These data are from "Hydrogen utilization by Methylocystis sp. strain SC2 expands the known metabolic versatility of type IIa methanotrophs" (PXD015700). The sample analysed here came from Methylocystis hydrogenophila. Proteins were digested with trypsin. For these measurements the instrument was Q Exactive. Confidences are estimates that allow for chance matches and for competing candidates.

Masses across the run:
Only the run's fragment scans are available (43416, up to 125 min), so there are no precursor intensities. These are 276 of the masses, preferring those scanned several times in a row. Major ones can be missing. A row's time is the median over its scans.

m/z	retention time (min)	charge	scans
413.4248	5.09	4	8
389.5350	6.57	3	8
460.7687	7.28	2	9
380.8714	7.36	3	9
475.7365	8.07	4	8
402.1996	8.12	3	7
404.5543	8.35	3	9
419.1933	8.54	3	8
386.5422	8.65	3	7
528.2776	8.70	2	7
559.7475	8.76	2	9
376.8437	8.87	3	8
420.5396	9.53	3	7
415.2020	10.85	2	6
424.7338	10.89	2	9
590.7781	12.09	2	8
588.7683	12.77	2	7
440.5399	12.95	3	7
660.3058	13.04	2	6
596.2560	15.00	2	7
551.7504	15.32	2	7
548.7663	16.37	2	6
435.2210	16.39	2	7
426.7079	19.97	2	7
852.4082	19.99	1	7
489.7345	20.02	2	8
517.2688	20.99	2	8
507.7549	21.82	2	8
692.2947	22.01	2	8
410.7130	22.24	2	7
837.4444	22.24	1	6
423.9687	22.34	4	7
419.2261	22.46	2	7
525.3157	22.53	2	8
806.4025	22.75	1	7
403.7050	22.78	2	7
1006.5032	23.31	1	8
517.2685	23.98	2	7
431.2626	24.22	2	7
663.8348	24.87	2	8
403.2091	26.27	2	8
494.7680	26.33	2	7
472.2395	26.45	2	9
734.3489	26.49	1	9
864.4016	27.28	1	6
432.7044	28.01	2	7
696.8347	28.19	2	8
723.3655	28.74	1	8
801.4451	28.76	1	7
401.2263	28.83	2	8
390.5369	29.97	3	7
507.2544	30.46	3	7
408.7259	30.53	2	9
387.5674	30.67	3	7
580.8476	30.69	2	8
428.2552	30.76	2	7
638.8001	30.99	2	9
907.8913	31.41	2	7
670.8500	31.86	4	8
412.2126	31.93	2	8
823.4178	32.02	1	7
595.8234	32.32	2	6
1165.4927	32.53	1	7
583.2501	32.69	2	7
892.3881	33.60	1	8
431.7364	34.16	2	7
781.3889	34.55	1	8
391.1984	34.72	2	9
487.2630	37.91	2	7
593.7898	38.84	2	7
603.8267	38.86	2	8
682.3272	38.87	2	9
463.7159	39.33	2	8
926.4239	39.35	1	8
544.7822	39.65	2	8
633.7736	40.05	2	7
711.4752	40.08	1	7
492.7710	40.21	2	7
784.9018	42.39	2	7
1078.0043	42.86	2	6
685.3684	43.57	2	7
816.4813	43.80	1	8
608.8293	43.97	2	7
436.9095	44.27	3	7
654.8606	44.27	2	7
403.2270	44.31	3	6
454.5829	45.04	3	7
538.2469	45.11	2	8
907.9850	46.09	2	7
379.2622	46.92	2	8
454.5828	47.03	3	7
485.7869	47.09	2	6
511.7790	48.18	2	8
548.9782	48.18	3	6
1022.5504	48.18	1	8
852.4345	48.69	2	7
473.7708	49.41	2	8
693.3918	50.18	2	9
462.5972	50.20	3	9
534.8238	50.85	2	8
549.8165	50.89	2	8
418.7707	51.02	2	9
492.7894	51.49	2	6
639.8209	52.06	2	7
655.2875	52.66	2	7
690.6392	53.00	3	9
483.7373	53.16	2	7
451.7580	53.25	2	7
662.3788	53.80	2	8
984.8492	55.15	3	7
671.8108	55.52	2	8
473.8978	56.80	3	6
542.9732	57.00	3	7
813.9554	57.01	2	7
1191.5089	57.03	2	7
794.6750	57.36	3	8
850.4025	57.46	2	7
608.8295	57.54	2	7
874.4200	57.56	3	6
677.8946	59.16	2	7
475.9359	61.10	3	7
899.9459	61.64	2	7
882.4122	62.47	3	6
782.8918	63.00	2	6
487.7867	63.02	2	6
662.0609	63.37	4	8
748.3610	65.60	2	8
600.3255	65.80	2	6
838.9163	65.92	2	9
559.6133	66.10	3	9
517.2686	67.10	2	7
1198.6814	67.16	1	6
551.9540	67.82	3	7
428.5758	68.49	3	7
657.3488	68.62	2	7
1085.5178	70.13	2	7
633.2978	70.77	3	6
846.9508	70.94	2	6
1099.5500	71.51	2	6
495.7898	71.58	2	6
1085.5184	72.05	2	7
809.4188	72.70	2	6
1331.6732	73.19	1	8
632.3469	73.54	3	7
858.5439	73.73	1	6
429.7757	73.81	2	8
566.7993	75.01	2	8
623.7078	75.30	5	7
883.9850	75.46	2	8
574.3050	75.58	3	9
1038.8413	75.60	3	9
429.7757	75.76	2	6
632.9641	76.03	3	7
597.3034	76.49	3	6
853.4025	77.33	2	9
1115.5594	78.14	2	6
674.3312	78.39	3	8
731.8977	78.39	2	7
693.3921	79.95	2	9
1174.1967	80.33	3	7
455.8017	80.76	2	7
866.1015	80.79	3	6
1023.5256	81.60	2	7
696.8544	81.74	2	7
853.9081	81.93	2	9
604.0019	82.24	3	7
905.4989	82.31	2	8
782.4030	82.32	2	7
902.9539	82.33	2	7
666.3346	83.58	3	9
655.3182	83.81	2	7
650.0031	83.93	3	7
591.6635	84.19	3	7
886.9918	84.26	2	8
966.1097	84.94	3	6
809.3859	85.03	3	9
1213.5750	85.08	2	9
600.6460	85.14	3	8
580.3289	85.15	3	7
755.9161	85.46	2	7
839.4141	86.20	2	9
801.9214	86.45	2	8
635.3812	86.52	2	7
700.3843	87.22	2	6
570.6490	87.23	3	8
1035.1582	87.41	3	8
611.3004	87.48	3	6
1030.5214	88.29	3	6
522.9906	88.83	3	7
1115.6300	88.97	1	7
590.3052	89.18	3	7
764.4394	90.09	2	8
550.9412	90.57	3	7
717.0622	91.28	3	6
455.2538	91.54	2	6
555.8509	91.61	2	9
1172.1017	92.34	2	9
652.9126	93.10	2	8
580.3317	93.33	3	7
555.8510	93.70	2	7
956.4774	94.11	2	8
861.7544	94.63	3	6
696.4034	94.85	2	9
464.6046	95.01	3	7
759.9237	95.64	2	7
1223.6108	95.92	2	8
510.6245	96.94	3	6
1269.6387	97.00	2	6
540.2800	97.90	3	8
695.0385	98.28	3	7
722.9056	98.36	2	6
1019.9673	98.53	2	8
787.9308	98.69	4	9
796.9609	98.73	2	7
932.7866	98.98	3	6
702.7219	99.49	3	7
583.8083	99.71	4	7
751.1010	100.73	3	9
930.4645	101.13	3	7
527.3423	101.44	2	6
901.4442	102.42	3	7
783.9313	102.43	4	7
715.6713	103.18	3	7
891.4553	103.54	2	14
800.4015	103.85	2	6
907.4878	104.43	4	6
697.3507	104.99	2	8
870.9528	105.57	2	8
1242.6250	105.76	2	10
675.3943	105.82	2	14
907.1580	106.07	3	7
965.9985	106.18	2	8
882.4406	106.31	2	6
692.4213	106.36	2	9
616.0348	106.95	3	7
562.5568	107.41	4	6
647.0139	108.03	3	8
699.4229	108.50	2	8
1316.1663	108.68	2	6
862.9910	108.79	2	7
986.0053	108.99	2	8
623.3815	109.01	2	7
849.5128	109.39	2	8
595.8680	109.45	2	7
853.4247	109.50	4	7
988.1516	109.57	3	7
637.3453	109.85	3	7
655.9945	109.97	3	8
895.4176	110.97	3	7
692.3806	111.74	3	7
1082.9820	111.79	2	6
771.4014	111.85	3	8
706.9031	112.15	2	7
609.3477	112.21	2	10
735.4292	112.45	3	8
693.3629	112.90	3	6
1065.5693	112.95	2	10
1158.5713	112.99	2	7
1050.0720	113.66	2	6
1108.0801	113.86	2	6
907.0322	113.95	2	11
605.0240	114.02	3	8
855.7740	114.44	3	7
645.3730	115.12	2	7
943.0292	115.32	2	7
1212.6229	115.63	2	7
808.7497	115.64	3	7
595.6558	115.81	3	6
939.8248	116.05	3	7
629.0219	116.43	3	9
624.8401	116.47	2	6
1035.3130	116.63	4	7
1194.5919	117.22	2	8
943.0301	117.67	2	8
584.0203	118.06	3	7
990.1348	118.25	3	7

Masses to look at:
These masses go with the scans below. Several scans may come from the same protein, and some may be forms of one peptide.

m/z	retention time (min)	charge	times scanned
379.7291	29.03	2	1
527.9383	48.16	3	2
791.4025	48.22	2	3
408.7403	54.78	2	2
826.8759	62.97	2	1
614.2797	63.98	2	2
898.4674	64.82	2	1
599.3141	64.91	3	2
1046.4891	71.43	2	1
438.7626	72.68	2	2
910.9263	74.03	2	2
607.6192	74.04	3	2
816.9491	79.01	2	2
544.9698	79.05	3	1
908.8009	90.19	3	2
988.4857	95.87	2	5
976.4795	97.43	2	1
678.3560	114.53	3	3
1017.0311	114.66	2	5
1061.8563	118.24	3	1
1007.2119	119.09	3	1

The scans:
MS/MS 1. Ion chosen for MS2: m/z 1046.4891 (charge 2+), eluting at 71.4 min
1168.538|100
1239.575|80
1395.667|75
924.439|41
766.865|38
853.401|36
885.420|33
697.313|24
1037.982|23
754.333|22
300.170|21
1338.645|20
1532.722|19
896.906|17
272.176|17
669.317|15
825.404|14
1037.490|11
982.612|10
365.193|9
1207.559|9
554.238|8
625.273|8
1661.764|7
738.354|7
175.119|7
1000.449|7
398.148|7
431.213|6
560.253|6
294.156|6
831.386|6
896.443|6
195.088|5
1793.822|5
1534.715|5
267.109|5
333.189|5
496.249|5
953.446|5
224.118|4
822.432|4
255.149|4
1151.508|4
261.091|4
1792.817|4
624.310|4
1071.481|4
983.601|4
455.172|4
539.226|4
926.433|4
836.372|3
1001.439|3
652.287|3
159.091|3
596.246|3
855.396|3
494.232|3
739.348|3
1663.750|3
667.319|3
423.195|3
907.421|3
Ion assignments:
ion	m/z
y1	175.12
y3	333.19
y4	496.25
y5	624.31
y6	738.35
y7	885.42
y8	1000.45
y9	1071.48
y10	1168.54
y11	1239.58
y12	1338.65
y13	1395.67
y14	1532.72
y14^2	766.87
y15	1661.76
y15^2	831.39
y16	1792.82
y16^2	896.91
y17^2	953.45
b2	300.17
b3	431.21
b4	560.25
b5	697.31
b6	754.33
b7	853.40
b8	924.44
b11	1207.56
y10-NH3	1151.51
a2	272.18
a5	669.32
a7	825.40
a8	896.44
parent-H2O^2	1037.49
parent-NH3^2	1037.98
internal-HG	195.09
internal-ME	261.09
internal-EH	267.11
internal-HGV	294.16
internal-HGVA	365.19
internal-MEH	398.15
internal-EHGV	423.20
internal-MEHG	455.17
immonium W	159.09
y16+i	1793.82
Assignment: WLMEHGVAPADFNQYGTR 0.99

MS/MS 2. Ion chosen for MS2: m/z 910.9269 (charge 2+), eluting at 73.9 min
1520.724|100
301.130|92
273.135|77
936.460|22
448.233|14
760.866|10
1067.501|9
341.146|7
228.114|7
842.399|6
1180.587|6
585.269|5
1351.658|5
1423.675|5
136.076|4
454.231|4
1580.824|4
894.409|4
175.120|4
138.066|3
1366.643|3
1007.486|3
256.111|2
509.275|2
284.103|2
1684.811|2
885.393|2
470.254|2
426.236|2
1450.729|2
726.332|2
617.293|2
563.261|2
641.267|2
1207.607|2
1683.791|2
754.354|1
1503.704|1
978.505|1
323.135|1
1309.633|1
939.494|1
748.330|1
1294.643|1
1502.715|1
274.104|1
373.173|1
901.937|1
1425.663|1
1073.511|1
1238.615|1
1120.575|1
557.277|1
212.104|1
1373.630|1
Ion assignments:
ion	m/z
y1	175.12
y4	448.23
y5	563.26
y8	936.46
y9	1067.50
y10	1180.59
y11	1309.63
y12	1366.64
y13	1423.68
y14	1520.72
y14^2	760.87
y15	1683.79
y15^2	842.40
b2	301.13
b6	641.27
b7	754.35
b8	885.39
b12	1373.63
y14-H2O	1502.72
y14-NH3	1503.70
a2	273.14
internal-PGG	212.10
internal-PGGE	341.15
internal-PGGEI	454.23
internal-PGGEIM	585.27
immonium Y	136.08
Assignment: HYPGGEIMPIYDAAMR 0.99

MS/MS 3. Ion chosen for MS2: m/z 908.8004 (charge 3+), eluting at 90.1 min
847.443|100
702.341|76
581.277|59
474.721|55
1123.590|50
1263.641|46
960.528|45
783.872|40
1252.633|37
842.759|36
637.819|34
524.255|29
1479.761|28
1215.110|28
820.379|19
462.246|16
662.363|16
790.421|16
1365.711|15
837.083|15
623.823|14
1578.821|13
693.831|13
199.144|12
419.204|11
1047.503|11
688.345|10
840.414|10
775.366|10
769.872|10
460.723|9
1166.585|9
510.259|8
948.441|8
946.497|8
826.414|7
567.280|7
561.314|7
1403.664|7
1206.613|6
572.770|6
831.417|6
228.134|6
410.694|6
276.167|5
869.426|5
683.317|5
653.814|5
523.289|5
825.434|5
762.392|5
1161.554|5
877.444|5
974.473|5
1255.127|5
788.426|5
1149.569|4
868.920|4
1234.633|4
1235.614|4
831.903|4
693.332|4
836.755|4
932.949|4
Ion assignments:
ion	m/z
y2	276.17
y3	462.25
y4	561.31
y5	662.36
y6	790.42
y7	847.44
y8	960.53
y9	1123.59
y10	1252.63
y11	1365.71
y12	1479.76
y13	1578.82
y20^2	1166.59
y21^2	1215.11
y22^2	1263.64
y22^3	842.76
b2	199.14
y10-H2O	1234.63
y10-NH3	1235.61
y22-NH3^2	1255.13
internal-QV	228.13
internal-PPGTGI	523.29
Assignment: VVPPGTGIC(+57.02)HQVNLEYLGQTVWTR 0.99

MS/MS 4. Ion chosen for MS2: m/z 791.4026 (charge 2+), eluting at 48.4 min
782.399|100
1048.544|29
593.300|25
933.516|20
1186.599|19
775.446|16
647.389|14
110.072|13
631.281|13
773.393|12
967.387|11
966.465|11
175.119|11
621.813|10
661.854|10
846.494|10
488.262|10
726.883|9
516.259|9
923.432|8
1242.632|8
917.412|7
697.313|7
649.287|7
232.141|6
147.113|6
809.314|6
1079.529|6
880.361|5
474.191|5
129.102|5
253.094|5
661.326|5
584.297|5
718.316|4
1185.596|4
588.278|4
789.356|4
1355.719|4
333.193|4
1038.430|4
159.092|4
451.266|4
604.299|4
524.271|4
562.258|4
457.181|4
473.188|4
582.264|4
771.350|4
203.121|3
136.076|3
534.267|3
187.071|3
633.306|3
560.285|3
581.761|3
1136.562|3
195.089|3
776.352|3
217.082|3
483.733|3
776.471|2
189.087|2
Ion assignments:
ion	m/z
y1	175.12
y3	451.27
y5	647.39
y7	775.45
y9	933.52
y10	1048.54
y11	1185.60
y11^2	593.30
y12	1242.63
y12^2	621.81
y14^2	726.88
b5	534.27
y11-H2O^2	584.30
b5-H2O	516.26
b6-H2O	631.28
b7-H2O	718.32
b8-H2O	789.36
b10-H2O	917.41
parent-H2O^2	782.40
internal-GH	195.09
internal-HD	253.09
immonium H	110.07
immonium Y	136.08
Assignment: EPLGHDSAGAPVYLR 0.99

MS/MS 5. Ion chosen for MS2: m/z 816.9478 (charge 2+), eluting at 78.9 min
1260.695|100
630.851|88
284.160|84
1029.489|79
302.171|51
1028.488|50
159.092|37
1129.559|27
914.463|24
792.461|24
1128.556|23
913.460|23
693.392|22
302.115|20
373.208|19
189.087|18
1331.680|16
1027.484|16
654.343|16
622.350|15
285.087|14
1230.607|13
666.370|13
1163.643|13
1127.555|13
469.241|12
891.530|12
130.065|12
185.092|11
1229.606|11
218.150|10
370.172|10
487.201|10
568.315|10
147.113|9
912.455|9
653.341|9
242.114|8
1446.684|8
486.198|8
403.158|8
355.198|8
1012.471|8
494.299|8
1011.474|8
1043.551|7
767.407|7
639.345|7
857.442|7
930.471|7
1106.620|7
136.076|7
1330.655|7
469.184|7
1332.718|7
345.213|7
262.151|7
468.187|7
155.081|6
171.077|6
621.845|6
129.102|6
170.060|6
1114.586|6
Ion assignments:
ion	m/z
y1	147.11
y2	218.15
y4	494.30
y5	622.35
y6	693.39
y7	792.46
y8	891.53
y10	1106.62
y11	1163.64
y12	1260.70
y12^2	630.85
y13^2	666.37
b2	189.09
b3	302.17
b4	373.21
y1-H2O	129.10
y12-H2O^2	621.85
b2-H2O	171.08
b3-H2O	284.16
b4-H2O	355.20
a4	345.21
internal-PG	155.08
internal-PGS	242.11
internal-PGSQ	370.17
internal-PGSQV	469.24
immonium Y	136.08
Assignment: TSLAPGSQVVAQYLAK 0.99

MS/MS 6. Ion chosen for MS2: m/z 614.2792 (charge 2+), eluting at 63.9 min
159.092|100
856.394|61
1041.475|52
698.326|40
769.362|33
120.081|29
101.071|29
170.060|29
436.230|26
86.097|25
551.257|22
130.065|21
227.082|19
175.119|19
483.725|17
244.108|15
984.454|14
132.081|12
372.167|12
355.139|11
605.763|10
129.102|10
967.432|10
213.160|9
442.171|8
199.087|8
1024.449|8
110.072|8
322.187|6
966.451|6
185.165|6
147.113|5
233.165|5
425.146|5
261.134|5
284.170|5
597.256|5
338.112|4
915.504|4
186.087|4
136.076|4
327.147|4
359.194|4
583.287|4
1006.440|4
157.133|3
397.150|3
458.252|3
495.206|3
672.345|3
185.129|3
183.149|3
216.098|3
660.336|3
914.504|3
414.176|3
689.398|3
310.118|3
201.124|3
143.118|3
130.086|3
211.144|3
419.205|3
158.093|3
Ion assignments:
ion	m/z
y1	175.12
y2	322.19
y3	436.23
y4	551.26
y5	698.33
y6	769.36
y7	856.39
y8	984.45
y9	1041.48
b2	244.11
b3	372.17
y1-NH3	158.09
y3-NH3	419.21
y8-H2O	966.45
y8-NH3	967.43
y8-H2O^2	483.73
y9-NH3	1024.45
b3-NH3	355.14
b4-NH3	442.17
parent-NH3^2	605.76
internal-GQ	186.09
internal-QS	216.10
immonium Q	101.07
immonium F	120.08
immonium W	159.09
Assignment: WGQSAFDNFR 0.99

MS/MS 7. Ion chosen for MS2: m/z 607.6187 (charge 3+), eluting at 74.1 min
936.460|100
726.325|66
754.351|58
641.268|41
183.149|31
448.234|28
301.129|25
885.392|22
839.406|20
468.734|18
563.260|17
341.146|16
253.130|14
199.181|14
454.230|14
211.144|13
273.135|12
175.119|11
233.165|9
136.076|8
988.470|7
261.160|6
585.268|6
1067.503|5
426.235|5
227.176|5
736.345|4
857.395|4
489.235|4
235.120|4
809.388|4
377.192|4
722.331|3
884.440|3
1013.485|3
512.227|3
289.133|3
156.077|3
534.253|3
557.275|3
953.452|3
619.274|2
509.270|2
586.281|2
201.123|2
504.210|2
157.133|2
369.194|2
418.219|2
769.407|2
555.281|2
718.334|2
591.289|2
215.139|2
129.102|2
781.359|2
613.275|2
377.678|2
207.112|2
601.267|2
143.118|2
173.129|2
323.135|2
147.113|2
Same neutral mass as scan 2, at another charge and at about the same time. Shared peaks include that scan's b6, b7, b8, y1, y4, y5, y8 and y9.
Ion assignments:
ion	m/z
y1	175.12
y3	377.19
y4	448.23
y5	563.26
y6	726.33
y7	839.41
y8	936.46
y8^2	468.73
y9	1067.50
y9^2	534.25
b2	301.13
b5	512.23
b6	641.27
b7	754.35
b7^2	377.68
b8	885.39
y2-NH3	289.13
b7-H2O	736.35
a2	273.14
a6	613.28
a8	857.40
internal-PI-CO	183.15
internal-PI	211.14
internal-PGGE	341.15
internal-PGGEI	454.23
internal-PIYD	489.24
internal-PGGEIM	585.27
immonium Y	136.08
Assignment: HYPGGEIMPIYDAAMR 0.99

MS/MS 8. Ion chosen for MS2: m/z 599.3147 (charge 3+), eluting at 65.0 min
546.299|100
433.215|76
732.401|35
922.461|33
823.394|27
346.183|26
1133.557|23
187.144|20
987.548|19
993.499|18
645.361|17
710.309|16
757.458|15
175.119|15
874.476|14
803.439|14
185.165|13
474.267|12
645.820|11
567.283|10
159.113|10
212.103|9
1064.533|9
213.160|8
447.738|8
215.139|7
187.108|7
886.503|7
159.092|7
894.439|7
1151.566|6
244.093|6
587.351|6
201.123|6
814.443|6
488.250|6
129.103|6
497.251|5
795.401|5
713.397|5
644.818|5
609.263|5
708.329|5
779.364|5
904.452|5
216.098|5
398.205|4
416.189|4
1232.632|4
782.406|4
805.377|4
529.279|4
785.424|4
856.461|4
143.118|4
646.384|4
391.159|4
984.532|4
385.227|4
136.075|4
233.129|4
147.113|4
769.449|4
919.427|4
Ion assignments:
ion	m/z
y1	175.12
y3	346.18
y4	433.22
y5	546.30
y6	645.36
y7	732.40
y8	803.44
y9	874.48
b2	215.14
b6	710.31
b7	823.39
b8	922.46
b9	993.50
b9^2	497.25
b10	1064.53
b11	1151.57
y4-NH3	416.19
y8-H2O	785.42
y9-H2O	856.46
b7-H2O	805.38
b8-H2O	904.45
b9-H2O^2	488.25
b11-H2O	1133.56
b11-H2O^2	567.28
b12-H2O	1232.63
a2	187.14
a7	795.40
internal-SV-CO	159.11
internal-LV-CO	185.17
internal-SV	187.11
internal-LS	201.12
internal-LV	213.16
internal-NE-CO	216.10
internal-NE	244.09
Assignment: TINEHDLVAASVLSGNR 0.99

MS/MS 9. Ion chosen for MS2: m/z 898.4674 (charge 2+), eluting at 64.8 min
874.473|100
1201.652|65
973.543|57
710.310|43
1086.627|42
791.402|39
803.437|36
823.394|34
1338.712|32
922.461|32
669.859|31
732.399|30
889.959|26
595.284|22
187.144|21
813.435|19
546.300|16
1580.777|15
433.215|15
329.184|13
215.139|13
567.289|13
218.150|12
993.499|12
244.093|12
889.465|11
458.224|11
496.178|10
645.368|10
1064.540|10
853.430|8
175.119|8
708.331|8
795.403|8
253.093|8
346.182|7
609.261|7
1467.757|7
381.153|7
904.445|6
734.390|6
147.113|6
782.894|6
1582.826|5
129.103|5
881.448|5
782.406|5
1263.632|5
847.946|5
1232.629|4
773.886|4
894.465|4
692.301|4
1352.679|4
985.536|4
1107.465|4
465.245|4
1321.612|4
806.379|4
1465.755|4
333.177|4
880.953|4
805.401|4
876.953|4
The same neutral mass as scan 8, at another charge and at about the same time. Shared peaks include scan 8's y1, y3, y4, y5, y6, y7, y8 and y9.
Ion assignments:
ion	m/z
y1	175.12
y3	346.18
y4	433.22
y5	546.30
y6	645.37
y7	732.40
y8	803.44
y9	874.47
y10	973.54
y11	1086.63
y12	1201.65
y13	1338.71
y13^2	669.86
y14	1467.76
y15^2	791.40
y16^2	847.95
b2	215.14
b3	329.18
b4	458.22
b5	595.28
b6	710.31
b7	823.39
b8	922.46
b9	993.50
b10	1064.54
y15-NH3^2	782.89
b6-H2O	692.30
b8-H2O	904.45
b12-H2O	1232.63
a2	187.14
a5	567.29
a7	795.40
a8	894.47
parent-H2O^2	889.47
parent-NH3^2	889.96
internal-NE	244.09
internal-HD	253.09
internal-NEH	381.15
internal-HDLV	465.25
internal-NEHD	496.18
Assignment: TINEHDLVAASVLSGNR 0.99

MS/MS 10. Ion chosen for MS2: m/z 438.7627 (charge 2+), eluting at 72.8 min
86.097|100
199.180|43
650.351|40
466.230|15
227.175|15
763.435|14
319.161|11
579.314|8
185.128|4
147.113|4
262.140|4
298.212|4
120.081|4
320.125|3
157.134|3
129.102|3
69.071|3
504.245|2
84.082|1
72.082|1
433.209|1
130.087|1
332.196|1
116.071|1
Ion assignments:
ion	m/z
y1	147.11
y2	262.14
y3	319.16
y4	466.23
y5	579.31
y6	650.35
y7	763.44
b2	227.18
b3	298.21
y1-H2O	129.10
y1-NH3	130.09
a2	199.18
internal-LA-CO	157.13
internal-LA	185.13
internal-FGD	320.13
internal-ALF	332.20
internal-LFGD	433.21
immonium K-NH3	84.08
immonium L/I	86.10
immonium F	120.08
Assignment: ILALFGDK 0.99

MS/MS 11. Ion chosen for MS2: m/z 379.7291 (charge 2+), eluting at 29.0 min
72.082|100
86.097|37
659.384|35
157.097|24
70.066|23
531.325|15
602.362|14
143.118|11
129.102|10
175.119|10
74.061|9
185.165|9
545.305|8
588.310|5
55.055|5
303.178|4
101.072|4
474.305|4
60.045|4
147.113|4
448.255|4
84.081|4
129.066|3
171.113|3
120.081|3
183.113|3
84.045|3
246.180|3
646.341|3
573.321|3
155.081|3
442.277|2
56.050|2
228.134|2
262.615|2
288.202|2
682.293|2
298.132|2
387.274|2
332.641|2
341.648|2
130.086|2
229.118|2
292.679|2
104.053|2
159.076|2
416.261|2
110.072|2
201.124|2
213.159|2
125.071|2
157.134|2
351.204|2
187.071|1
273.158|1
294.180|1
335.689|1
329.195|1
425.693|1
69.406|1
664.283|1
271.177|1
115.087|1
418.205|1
Ion assignments:
ion	m/z
y1	175.12
y2	288.20
y3	387.27
y4	474.31
y5	531.33
y6	602.36
y7	659.38
b2	157.10
b3	228.13
y2-NH3	271.18
y6-H2O^2	292.68
a2	129.10
internal-GA-CO	101.07
internal-GA	129.07
internal-VL-CO	185.17
internal-VL	213.16
immonium S	60.05
immonium V	72.08
immonium L/I	86.10
Assignment: VGAGSVLR 0.99

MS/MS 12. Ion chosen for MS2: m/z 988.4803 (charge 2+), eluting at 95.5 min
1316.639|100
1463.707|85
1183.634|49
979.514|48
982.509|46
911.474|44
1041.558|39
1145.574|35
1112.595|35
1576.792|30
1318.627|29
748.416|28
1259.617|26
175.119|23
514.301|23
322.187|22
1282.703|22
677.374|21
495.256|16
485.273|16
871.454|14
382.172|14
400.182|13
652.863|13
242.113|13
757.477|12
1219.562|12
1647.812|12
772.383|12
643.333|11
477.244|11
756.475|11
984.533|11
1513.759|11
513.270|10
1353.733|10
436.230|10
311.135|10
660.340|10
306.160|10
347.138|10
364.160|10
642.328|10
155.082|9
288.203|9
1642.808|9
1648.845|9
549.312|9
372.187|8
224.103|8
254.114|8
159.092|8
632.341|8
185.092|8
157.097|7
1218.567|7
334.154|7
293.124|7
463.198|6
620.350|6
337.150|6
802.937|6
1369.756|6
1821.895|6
Ion assignments:
ion	m/z
y1	175.12
y2	288.20
y4	514.30
y5	643.33
y6	772.38
y7	871.45
y8	984.53
y9	1041.56
y10	1112.60
y11	1183.63
y12	1282.70
y13	1353.73
y13^2	677.37
y14	1513.76
y15	1642.81
b2	334.15
b3	463.20
a2	306.16
immonium W	159.09
Assignment: WFEC(+57.02)AVAAGLVEEPELR 0.99

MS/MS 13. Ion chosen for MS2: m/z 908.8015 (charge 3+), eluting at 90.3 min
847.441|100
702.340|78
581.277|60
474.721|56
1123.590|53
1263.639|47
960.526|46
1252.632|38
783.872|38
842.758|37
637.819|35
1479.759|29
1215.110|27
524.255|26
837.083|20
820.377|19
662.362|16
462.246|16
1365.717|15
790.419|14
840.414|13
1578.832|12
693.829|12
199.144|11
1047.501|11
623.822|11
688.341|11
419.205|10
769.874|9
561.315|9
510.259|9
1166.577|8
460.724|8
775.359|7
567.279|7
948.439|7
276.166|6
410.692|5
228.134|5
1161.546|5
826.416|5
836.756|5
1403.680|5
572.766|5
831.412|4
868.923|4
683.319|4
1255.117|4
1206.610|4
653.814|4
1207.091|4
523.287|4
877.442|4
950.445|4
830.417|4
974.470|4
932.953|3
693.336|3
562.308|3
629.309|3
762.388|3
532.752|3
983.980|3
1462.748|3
The same precursor as scan 3 and at about the same time. Shared peaks include scan 3's y10, y11, y12, y13, y20^2, y21^2, y22^2 and y22^3.
Ion assignments:
ion	m/z
y2	276.17
y3	462.25
y4	561.32
y5	662.36
y6	790.42
y7	847.44
y8	960.53
y9	1123.59
y10	1252.63
y11	1365.72
y12	1479.76
y13	1578.83
y20^2	1166.58
y21^2	1215.11
y22^2	1263.64
y22^3	842.76
b2	199.14
y7-NH3	830.42
y22-NH3^2	1255.12
internal-QV	228.13
internal-PPGTGI	523.29
Assignment: VVPPGTGIC(+57.02)HQVNLEYLGQTVWTR 0.99

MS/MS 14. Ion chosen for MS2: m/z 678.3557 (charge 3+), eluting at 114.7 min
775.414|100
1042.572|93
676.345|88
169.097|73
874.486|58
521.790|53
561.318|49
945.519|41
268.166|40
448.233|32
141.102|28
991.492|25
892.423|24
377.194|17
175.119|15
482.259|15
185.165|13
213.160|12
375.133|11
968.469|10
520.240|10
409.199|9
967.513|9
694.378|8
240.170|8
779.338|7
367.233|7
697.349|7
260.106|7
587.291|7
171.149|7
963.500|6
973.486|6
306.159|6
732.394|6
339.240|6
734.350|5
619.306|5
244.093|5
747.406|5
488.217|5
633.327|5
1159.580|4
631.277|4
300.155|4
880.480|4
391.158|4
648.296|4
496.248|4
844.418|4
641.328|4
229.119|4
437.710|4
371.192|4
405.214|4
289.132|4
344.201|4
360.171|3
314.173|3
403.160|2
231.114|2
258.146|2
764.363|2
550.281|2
Ion assignments:
ion	m/z
y1	175.12
y2	306.16
y3	377.19
y4	448.23
y5	561.32
y6	676.35
y7	775.41
y8	874.49
y9	945.52
y10	1042.57
y10^2	521.79
b2	213.16
b3	344.20
b5	587.29
b6	734.35
b8	892.42
b9	991.49
b11	1159.58
y2-NH3	289.13
y3-NH3	360.17
b9-H2O	973.49
a2	185.17
a9	963.50
internal-PA-CO	141.10
internal-PA	169.10
internal-DL	229.12
internal-QD	244.09
internal-TGV	258.15
internal-MQ	260.11
internal-VPA	268.17
internal-DLA	300.16
internal-VVD	314.17
internal-VPAV	367.23
internal-DLAA	371.19
internal-MQD	375.13
internal-QDF	391.16
internal-FTGV	405.21
internal-PAVVD	482.26
internal-LMQD	488.22
Assignment: VLMQDFTGVPAVVDLAAMR 0.99

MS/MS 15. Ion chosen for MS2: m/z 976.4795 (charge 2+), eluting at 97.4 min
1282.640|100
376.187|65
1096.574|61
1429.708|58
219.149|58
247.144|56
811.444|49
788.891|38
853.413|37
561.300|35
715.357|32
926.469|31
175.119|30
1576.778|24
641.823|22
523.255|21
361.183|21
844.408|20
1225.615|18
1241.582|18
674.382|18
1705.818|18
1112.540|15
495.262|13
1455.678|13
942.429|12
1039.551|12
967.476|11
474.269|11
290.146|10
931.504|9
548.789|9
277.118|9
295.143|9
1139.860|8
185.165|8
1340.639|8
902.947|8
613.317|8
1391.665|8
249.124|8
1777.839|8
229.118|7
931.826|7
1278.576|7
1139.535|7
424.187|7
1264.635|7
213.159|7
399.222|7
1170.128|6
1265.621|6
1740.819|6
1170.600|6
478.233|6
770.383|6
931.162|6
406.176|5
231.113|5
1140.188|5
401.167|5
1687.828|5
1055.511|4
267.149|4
Ion assignments:
ion	m/z
y1	175.12
y2	290.15
y3	361.18
y4	474.27
y5	561.30
y6	674.38
y7	811.44
y8	926.47
y9	1039.55
y10	1096.57
y10^2	548.79
y11	1225.62
y11^2	613.32
y12	1282.64
y12^2	641.82
y13	1429.71
y13^2	715.36
y14	1576.78
y14^2	788.89
y15	1705.82
y15^2	853.41
y16^2	902.95
b2	247.14
b3	376.19
b4	523.26
b11	1278.58
b12	1391.67
b16	1777.84
y12-H2O	1264.64
y12-NH3	1265.62
y15-H2O^2	844.41
a2	219.15
a4	495.26
parent-H2O^2	967.48
internal-VE	229.12
internal-EF-CO	249.12
internal-FF-CO	267.15
internal-EF	277.12
internal-FF	295.14
internal-EFF-H2O	406.18
internal-EFF	424.19
Assignment: FVEFFGEGLDHLSLADR 0.99

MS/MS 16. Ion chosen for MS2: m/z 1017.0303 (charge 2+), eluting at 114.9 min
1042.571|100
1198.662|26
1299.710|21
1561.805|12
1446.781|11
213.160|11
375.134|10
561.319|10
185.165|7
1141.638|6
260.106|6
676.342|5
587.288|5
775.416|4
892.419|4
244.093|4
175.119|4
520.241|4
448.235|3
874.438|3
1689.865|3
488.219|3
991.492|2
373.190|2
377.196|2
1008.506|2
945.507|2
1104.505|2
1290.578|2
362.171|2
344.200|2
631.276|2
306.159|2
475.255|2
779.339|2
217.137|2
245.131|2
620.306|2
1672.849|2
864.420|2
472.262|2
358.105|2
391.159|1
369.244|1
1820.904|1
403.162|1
The same neutral mass as scan 14, in a different charge state and at about the same time. Shared peaks include scan 14's y1, y2, y3, y4, y5, y6, y7 and y10.
Ion assignments:
ion	m/z
y1	175.12
y2	306.16
y3	377.20
y4	448.24
y5	561.32
y6	676.34
y7	775.42
y10	1042.57
y11	1141.64
y12	1198.66
y13	1299.71
y14	1446.78
y15	1561.81
y16	1689.87
y17	1820.90
b2	213.16
b3	344.20
b4	472.26
b5	587.29
b8	892.42
b9	991.49
y16-NH3	1672.85
a2	185.17
internal-LM-CO	217.14
internal-QD	244.09
internal-LM	245.13
internal-MQ	260.11
internal-LMQ	373.19
internal-MQD	375.13
internal-QDF	391.16
internal-LMQD	488.22
Assignment: VLMQDFTGVPAVVDLAAMR 0.99

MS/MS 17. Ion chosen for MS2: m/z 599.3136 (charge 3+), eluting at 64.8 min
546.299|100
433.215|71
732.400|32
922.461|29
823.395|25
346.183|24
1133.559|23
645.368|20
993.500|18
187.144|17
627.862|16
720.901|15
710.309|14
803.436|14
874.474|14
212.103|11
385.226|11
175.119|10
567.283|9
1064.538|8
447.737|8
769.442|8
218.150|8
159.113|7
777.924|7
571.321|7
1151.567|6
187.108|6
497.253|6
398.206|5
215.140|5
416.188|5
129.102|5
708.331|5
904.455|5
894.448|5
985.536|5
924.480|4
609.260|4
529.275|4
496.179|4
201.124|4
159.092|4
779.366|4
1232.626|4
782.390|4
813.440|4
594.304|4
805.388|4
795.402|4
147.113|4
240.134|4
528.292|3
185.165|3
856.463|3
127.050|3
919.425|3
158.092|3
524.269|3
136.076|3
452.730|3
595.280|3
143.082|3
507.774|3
The same neutral mass as scan 9, at another charge and at about the same time. Recurring here: that scan's y1, y3, y4, y5, y6, y7, y8 and y9.
Ion assignments:
ion	m/z
y1	175.12
y3	346.18
y4	433.22
y5	546.30
y6	645.37
y7	732.40
y8	803.44
y9	874.47
b2	215.14
b5	595.28
b6	710.31
b7	823.40
b8	922.46
b9	993.50
b9^2	497.25
b10	1064.54
b11	1151.57
y1-NH3	158.09
y4-NH3	416.19
y5-H2O	528.29
y5-NH3	529.28
y9-H2O	856.46
y15-H2O^2	782.39
b7-H2O	805.39
b8-H2O	904.46
b8-H2O^2	452.73
b11-H2O	1133.56
b11-H2O^2	567.28
b12-H2O	1232.63
a2	187.14
a7	795.40
internal-AA	143.08
internal-SV-CO	159.11
internal-SV	187.11
internal-LS	201.12
internal-NEHD	496.18
Assignment: TINEHDLVAASVLSGNR 0.99

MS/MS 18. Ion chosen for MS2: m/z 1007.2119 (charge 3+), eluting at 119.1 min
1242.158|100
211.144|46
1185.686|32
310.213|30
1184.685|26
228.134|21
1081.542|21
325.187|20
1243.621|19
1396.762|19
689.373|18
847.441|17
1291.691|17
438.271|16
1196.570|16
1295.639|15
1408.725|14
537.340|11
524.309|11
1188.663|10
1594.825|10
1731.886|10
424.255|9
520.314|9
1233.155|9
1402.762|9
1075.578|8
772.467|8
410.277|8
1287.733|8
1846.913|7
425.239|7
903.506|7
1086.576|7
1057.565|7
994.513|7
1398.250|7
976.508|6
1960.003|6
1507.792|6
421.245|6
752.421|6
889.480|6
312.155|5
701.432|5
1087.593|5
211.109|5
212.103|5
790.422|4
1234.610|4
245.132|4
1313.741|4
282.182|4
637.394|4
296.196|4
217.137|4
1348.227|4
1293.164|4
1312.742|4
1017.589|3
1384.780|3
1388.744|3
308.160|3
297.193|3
Ion assignments:
ion	m/z
y6	689.37
y7	790.42
y8	847.44
y9	994.51
y10	1081.54
y11	1196.57
y12	1295.64
y13	1408.73
y14	1507.79
y15	1594.83
y16	1731.89
y17	1846.91
y18	1960.00
y20^2	1086.58
y23^2	1242.16
y24^2	1291.69
y25^2	1348.23
y26^2	1396.76
b2	228.13
b3	325.19
b4	438.27
b5	537.34
y9-H2O	976.51
y23-H2O^2	1233.16
b2-NH3	211.11
b3-NH3	308.16
b4-NH3	421.25
b5-NH3	520.31
a3	297.19
a4	410.28
internal-PL	211.14
internal-NP	212.10
internal-VPV	296.20
internal-PLV	310.21
internal-PVD	312.16
internal-NPLV	424.26
internal-PVDL	425.24
internal-PVDLV	524.31
internal-PVDLVI	637.39
Assignment: INPLVPVDLVIDHSVIVDSFGTPQAFAR 0.99

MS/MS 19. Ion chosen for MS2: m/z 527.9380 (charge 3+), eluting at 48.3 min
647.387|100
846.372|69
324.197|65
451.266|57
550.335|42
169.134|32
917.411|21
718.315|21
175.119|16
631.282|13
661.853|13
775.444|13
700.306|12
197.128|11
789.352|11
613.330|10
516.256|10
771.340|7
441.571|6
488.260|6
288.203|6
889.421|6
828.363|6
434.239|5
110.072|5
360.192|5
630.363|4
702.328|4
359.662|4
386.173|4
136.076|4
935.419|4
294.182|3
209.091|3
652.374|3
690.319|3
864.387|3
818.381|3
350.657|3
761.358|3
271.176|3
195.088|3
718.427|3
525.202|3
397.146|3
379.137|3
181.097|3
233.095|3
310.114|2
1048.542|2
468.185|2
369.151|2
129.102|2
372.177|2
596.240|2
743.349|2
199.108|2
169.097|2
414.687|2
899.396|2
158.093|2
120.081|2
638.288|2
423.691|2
The same neutral mass as scan 4, at another charge and at about the same time. Recurring here: that scan's y1, y3, y5, y7 and y10.
Ion assignments:
ion	m/z
y1	175.12
y2	288.20
y3	451.27
y4	550.34
y5	647.39
y5^2	324.20
y6	718.43
y7	775.44
y10	1048.54
b9	864.39
b10	935.42
y1-NH3	158.09
y2-NH3	271.18
y3-NH3	434.24
y5-NH3	630.36
b2-H2O	209.09
b5-H2O	516.26
b6-H2O	631.28
b7-H2O	718.32
b7-H2O^2	359.66
b8-H2O	789.35
b9-H2O	846.37
b9-H2O^2	423.69
b10-H2O	917.41
a2	199.11
internal-AP	169.10
internal-PV-CO	169.13
internal-GH	195.09
internal-PV	197.13
internal-GHD	310.11
internal-PVY	360.19
internal-GHDS	397.15
immonium H	110.07
immonium Y	136.08
Assignment: EPLGHDSAGAPVYLR 0.99

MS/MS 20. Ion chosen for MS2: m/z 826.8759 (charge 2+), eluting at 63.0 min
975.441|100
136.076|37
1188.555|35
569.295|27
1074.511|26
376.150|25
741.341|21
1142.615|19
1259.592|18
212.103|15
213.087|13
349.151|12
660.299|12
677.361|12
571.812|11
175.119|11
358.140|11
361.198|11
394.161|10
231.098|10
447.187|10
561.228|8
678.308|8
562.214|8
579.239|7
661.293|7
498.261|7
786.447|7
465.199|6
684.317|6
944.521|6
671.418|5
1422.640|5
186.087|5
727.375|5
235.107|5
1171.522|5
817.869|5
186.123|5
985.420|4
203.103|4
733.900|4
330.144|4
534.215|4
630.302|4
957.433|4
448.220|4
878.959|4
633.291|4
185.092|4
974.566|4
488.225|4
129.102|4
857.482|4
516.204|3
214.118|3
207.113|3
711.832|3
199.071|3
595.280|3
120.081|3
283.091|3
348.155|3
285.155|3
Ion assignments:
ion	m/z
y1	175.12
y2	361.20
y3	498.26
y4	569.30
y5	684.32
y6	741.34
y8	975.44
y8^2	488.23
y9	1074.51
y10	1188.56
y11	1259.59
y11^2	630.30
y12	1422.64
y12^2	711.83
b2	231.10
b3	394.16
b4	465.20
b5	579.24
b6	678.31
y8-H2O	957.43
y10-NH3	1171.52
b2-H2O	213.09
b3-H2O	376.15
b4-H2O	447.19
b5-H2O	561.23
b5-NH3	562.21
b6-H2O	660.30
a2	203.10
parent-H2O^2	817.87
internal-AN	186.09
internal-NV-CO	186.12
internal-YA-CO	207.11
internal-NV	214.12
internal-YA	235.11
internal-ANV	285.16
internal-YAN	349.15
internal-YANV	448.22
immonium F	120.08
immonium Y	136.08
Assignment: ETYANVFSGDAHWR 0.99

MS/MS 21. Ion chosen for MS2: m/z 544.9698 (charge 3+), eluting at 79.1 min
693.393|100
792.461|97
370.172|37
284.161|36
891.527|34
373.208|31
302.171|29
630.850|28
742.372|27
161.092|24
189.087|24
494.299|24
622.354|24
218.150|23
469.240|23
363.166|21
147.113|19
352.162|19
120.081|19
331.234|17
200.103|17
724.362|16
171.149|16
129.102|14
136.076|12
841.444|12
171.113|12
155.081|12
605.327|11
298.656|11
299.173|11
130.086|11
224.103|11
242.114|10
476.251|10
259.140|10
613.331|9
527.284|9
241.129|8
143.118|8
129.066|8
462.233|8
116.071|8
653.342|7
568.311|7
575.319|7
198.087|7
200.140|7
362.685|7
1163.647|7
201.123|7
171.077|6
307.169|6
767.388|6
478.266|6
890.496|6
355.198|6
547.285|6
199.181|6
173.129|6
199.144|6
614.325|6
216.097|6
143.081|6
The same neutral mass as scan 5, in a different charge state and at about the same time. The peaks in common include that scan's y2, y4, y5, y6, y7, y8, y11 and y12^2.
Ion assignments:
ion	m/z
y1	147.11
y2	218.15
y3	331.23
y4	494.30
y5	622.35
y6	693.39
y7	792.46
y8	891.53
y11	1163.65
y12^2	630.85
b2	189.09
b3	302.17
b4	373.21
b6	527.28
b8	742.37
b9	841.44
y1-H2O	129.10
y1-NH3	130.09
y2-H2O	200.14
y2-NH3	201.12
y5-NH3	605.33
b2-H2O	171.08
b3-H2O	284.16
b4-H2O	355.20
b8-H2O	724.36
a2	161.09
internal-VA-CO	143.12
internal-PG	155.08
internal-VA	171.11
internal-VV-CO	171.15
internal-SQ-H2O	198.09
internal-VV	199.14
internal-AQ	200.10
internal-SQ	216.10
internal-PGS-H2O	224.10
internal-PGS	242.11
internal-VAQ	299.17
internal-AQY	363.17
internal-PGSQ	370.17
internal-VAQY	462.23
internal-PGSQV	469.24
internal-AQYL	476.25
internal-PGSQVV	568.31
immonium Y	136.08
Assignment: TSLAPGSQVVAQYLAK 0.99

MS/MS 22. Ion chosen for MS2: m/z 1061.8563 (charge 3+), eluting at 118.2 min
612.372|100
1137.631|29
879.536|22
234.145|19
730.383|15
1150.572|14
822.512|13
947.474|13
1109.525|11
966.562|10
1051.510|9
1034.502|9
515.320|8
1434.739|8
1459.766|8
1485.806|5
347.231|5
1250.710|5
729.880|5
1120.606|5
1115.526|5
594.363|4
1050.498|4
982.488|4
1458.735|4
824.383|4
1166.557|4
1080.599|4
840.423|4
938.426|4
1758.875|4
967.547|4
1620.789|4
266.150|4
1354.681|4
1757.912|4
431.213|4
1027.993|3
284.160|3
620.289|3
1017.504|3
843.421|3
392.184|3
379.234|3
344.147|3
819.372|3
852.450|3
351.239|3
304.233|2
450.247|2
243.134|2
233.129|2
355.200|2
Ion assignments:
ion	m/z
y2	234.15
y3	347.23
y5	515.32
y6	612.37
y8	822.51
y9	879.54
y10	966.56
y11	1080.60
y12	1137.63
y13	1250.71
y20^2	1017.50
b3	392.18
b5	620.29
b7	824.38
b8	938.43
b9	1051.51
b10	1150.57
b12	1354.68
y6-H2O	594.36
y12-NH3	1120.61
b9-NH3	1034.50
internal-PPA	266.15
internal-LDD	344.15
internal-SGPL	355.20
internal-LPPA	379.23
Assignment: YLDDLGFNLVGFGC(+57.02)TTC(+57.02)IGNSGPLPPAISK 0.99

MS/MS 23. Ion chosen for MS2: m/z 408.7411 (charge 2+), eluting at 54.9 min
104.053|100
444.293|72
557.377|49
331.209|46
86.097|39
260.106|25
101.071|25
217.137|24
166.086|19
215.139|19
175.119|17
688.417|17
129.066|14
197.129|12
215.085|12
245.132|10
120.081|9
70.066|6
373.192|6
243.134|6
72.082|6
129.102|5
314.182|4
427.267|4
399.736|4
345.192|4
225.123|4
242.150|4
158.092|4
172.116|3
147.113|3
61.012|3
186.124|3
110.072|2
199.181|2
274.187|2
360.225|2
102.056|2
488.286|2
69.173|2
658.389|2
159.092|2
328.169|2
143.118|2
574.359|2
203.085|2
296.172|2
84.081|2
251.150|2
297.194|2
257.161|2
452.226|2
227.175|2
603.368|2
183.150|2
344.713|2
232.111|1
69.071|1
Ion assignments:
ion	m/z
y1	175.12
y2	274.19
y3	331.21
y4	444.29
y5	557.38
y6	688.42
y6^2	344.71
b2	129.07
b3	260.11
b4	373.19
y1-NH3	158.09
y2-NH3	257.16
y3-NH3	314.18
y4-NH3	427.27
a2	101.07
a3	232.11
parent-H2O^2	399.74
internal-LL-CO	199.18
internal-AM	203.09
internal-ML-CO	217.14
internal-LL	227.18
internal-ML	245.13
immonium V	72.08
immonium L/I	86.10
immonium M	104.05
Assignment: GAMLLGVR 0.99

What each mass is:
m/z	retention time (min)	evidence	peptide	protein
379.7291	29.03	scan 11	VGAGSVLR	NUDIX hydrolase (A0ABX6ECL0)
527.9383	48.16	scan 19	EPLGHDSAGAPVYLR	acnA
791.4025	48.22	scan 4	EPLGHDSAGAPVYLR	acnA
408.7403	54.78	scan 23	GAMLLGVR	a variant or close relative of acnA
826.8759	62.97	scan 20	ETYANVFSGDAHWR	acnA
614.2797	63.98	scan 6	WGQSAFDNFR	acnA
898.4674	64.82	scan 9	TINEHDLVAASVLSGNR	acnA
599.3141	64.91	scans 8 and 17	TINEHDLVAASVLSGNR	acnA
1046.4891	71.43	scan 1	WLMEHGVAPADFNQYGTR	acnA
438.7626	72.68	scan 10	ILALFGDK	acnA
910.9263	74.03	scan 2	HYPGGEIMPIYDAAMR	a variant or close relative of acnA
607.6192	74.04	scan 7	HYPGGEIMPIYDAAMR	a variant or close relative of acnA
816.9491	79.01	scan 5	TSLAPGSQVVAQYLAK	acnA
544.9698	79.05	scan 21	TSLAPGSQVVAQYLAK	acnA
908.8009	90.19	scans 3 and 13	VVPPGTGIC(+57.02)HQVNLEYLGQTVWTR	acnA
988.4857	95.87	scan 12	WFEC(+57.02)AVAAGLVEEPELR	NUDIX hydrolase (A0ABX6ECL0)
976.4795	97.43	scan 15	FVEFFGEGLDHLSLADR	acnA
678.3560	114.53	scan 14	VLMQDFTGVPAVVDLAAMR	acnA
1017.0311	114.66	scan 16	VLMQDFTGVPAVVDLAAMR	acnA
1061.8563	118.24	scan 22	YLDDLGFNLVGFGC(+57.02)TTC(+57.02)IGNSGPLPPAISK	acnA
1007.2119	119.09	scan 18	INPLVPVDLVIDHSVIVDSFGTPQAFAR	acnA

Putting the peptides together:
- Scans 1, 2, 3, 4, 5, 6, 7, 8, 9, 10, 13, 14, 15, 16, 17, 18, 19, 20, 21, 22 and 23: 14 peptides of Aconitate hydratase (acnA, A0ABX6EJ83, Methylocystis rosea) or of its close relatives.
- Scans 11 and 12: 2 peptides of NUDIX hydrolase (F7D13_00775, A0ABX6ECL0, Methylocystis rosea). These scans cover residues 11-18 and 125-141 of its 156 residues.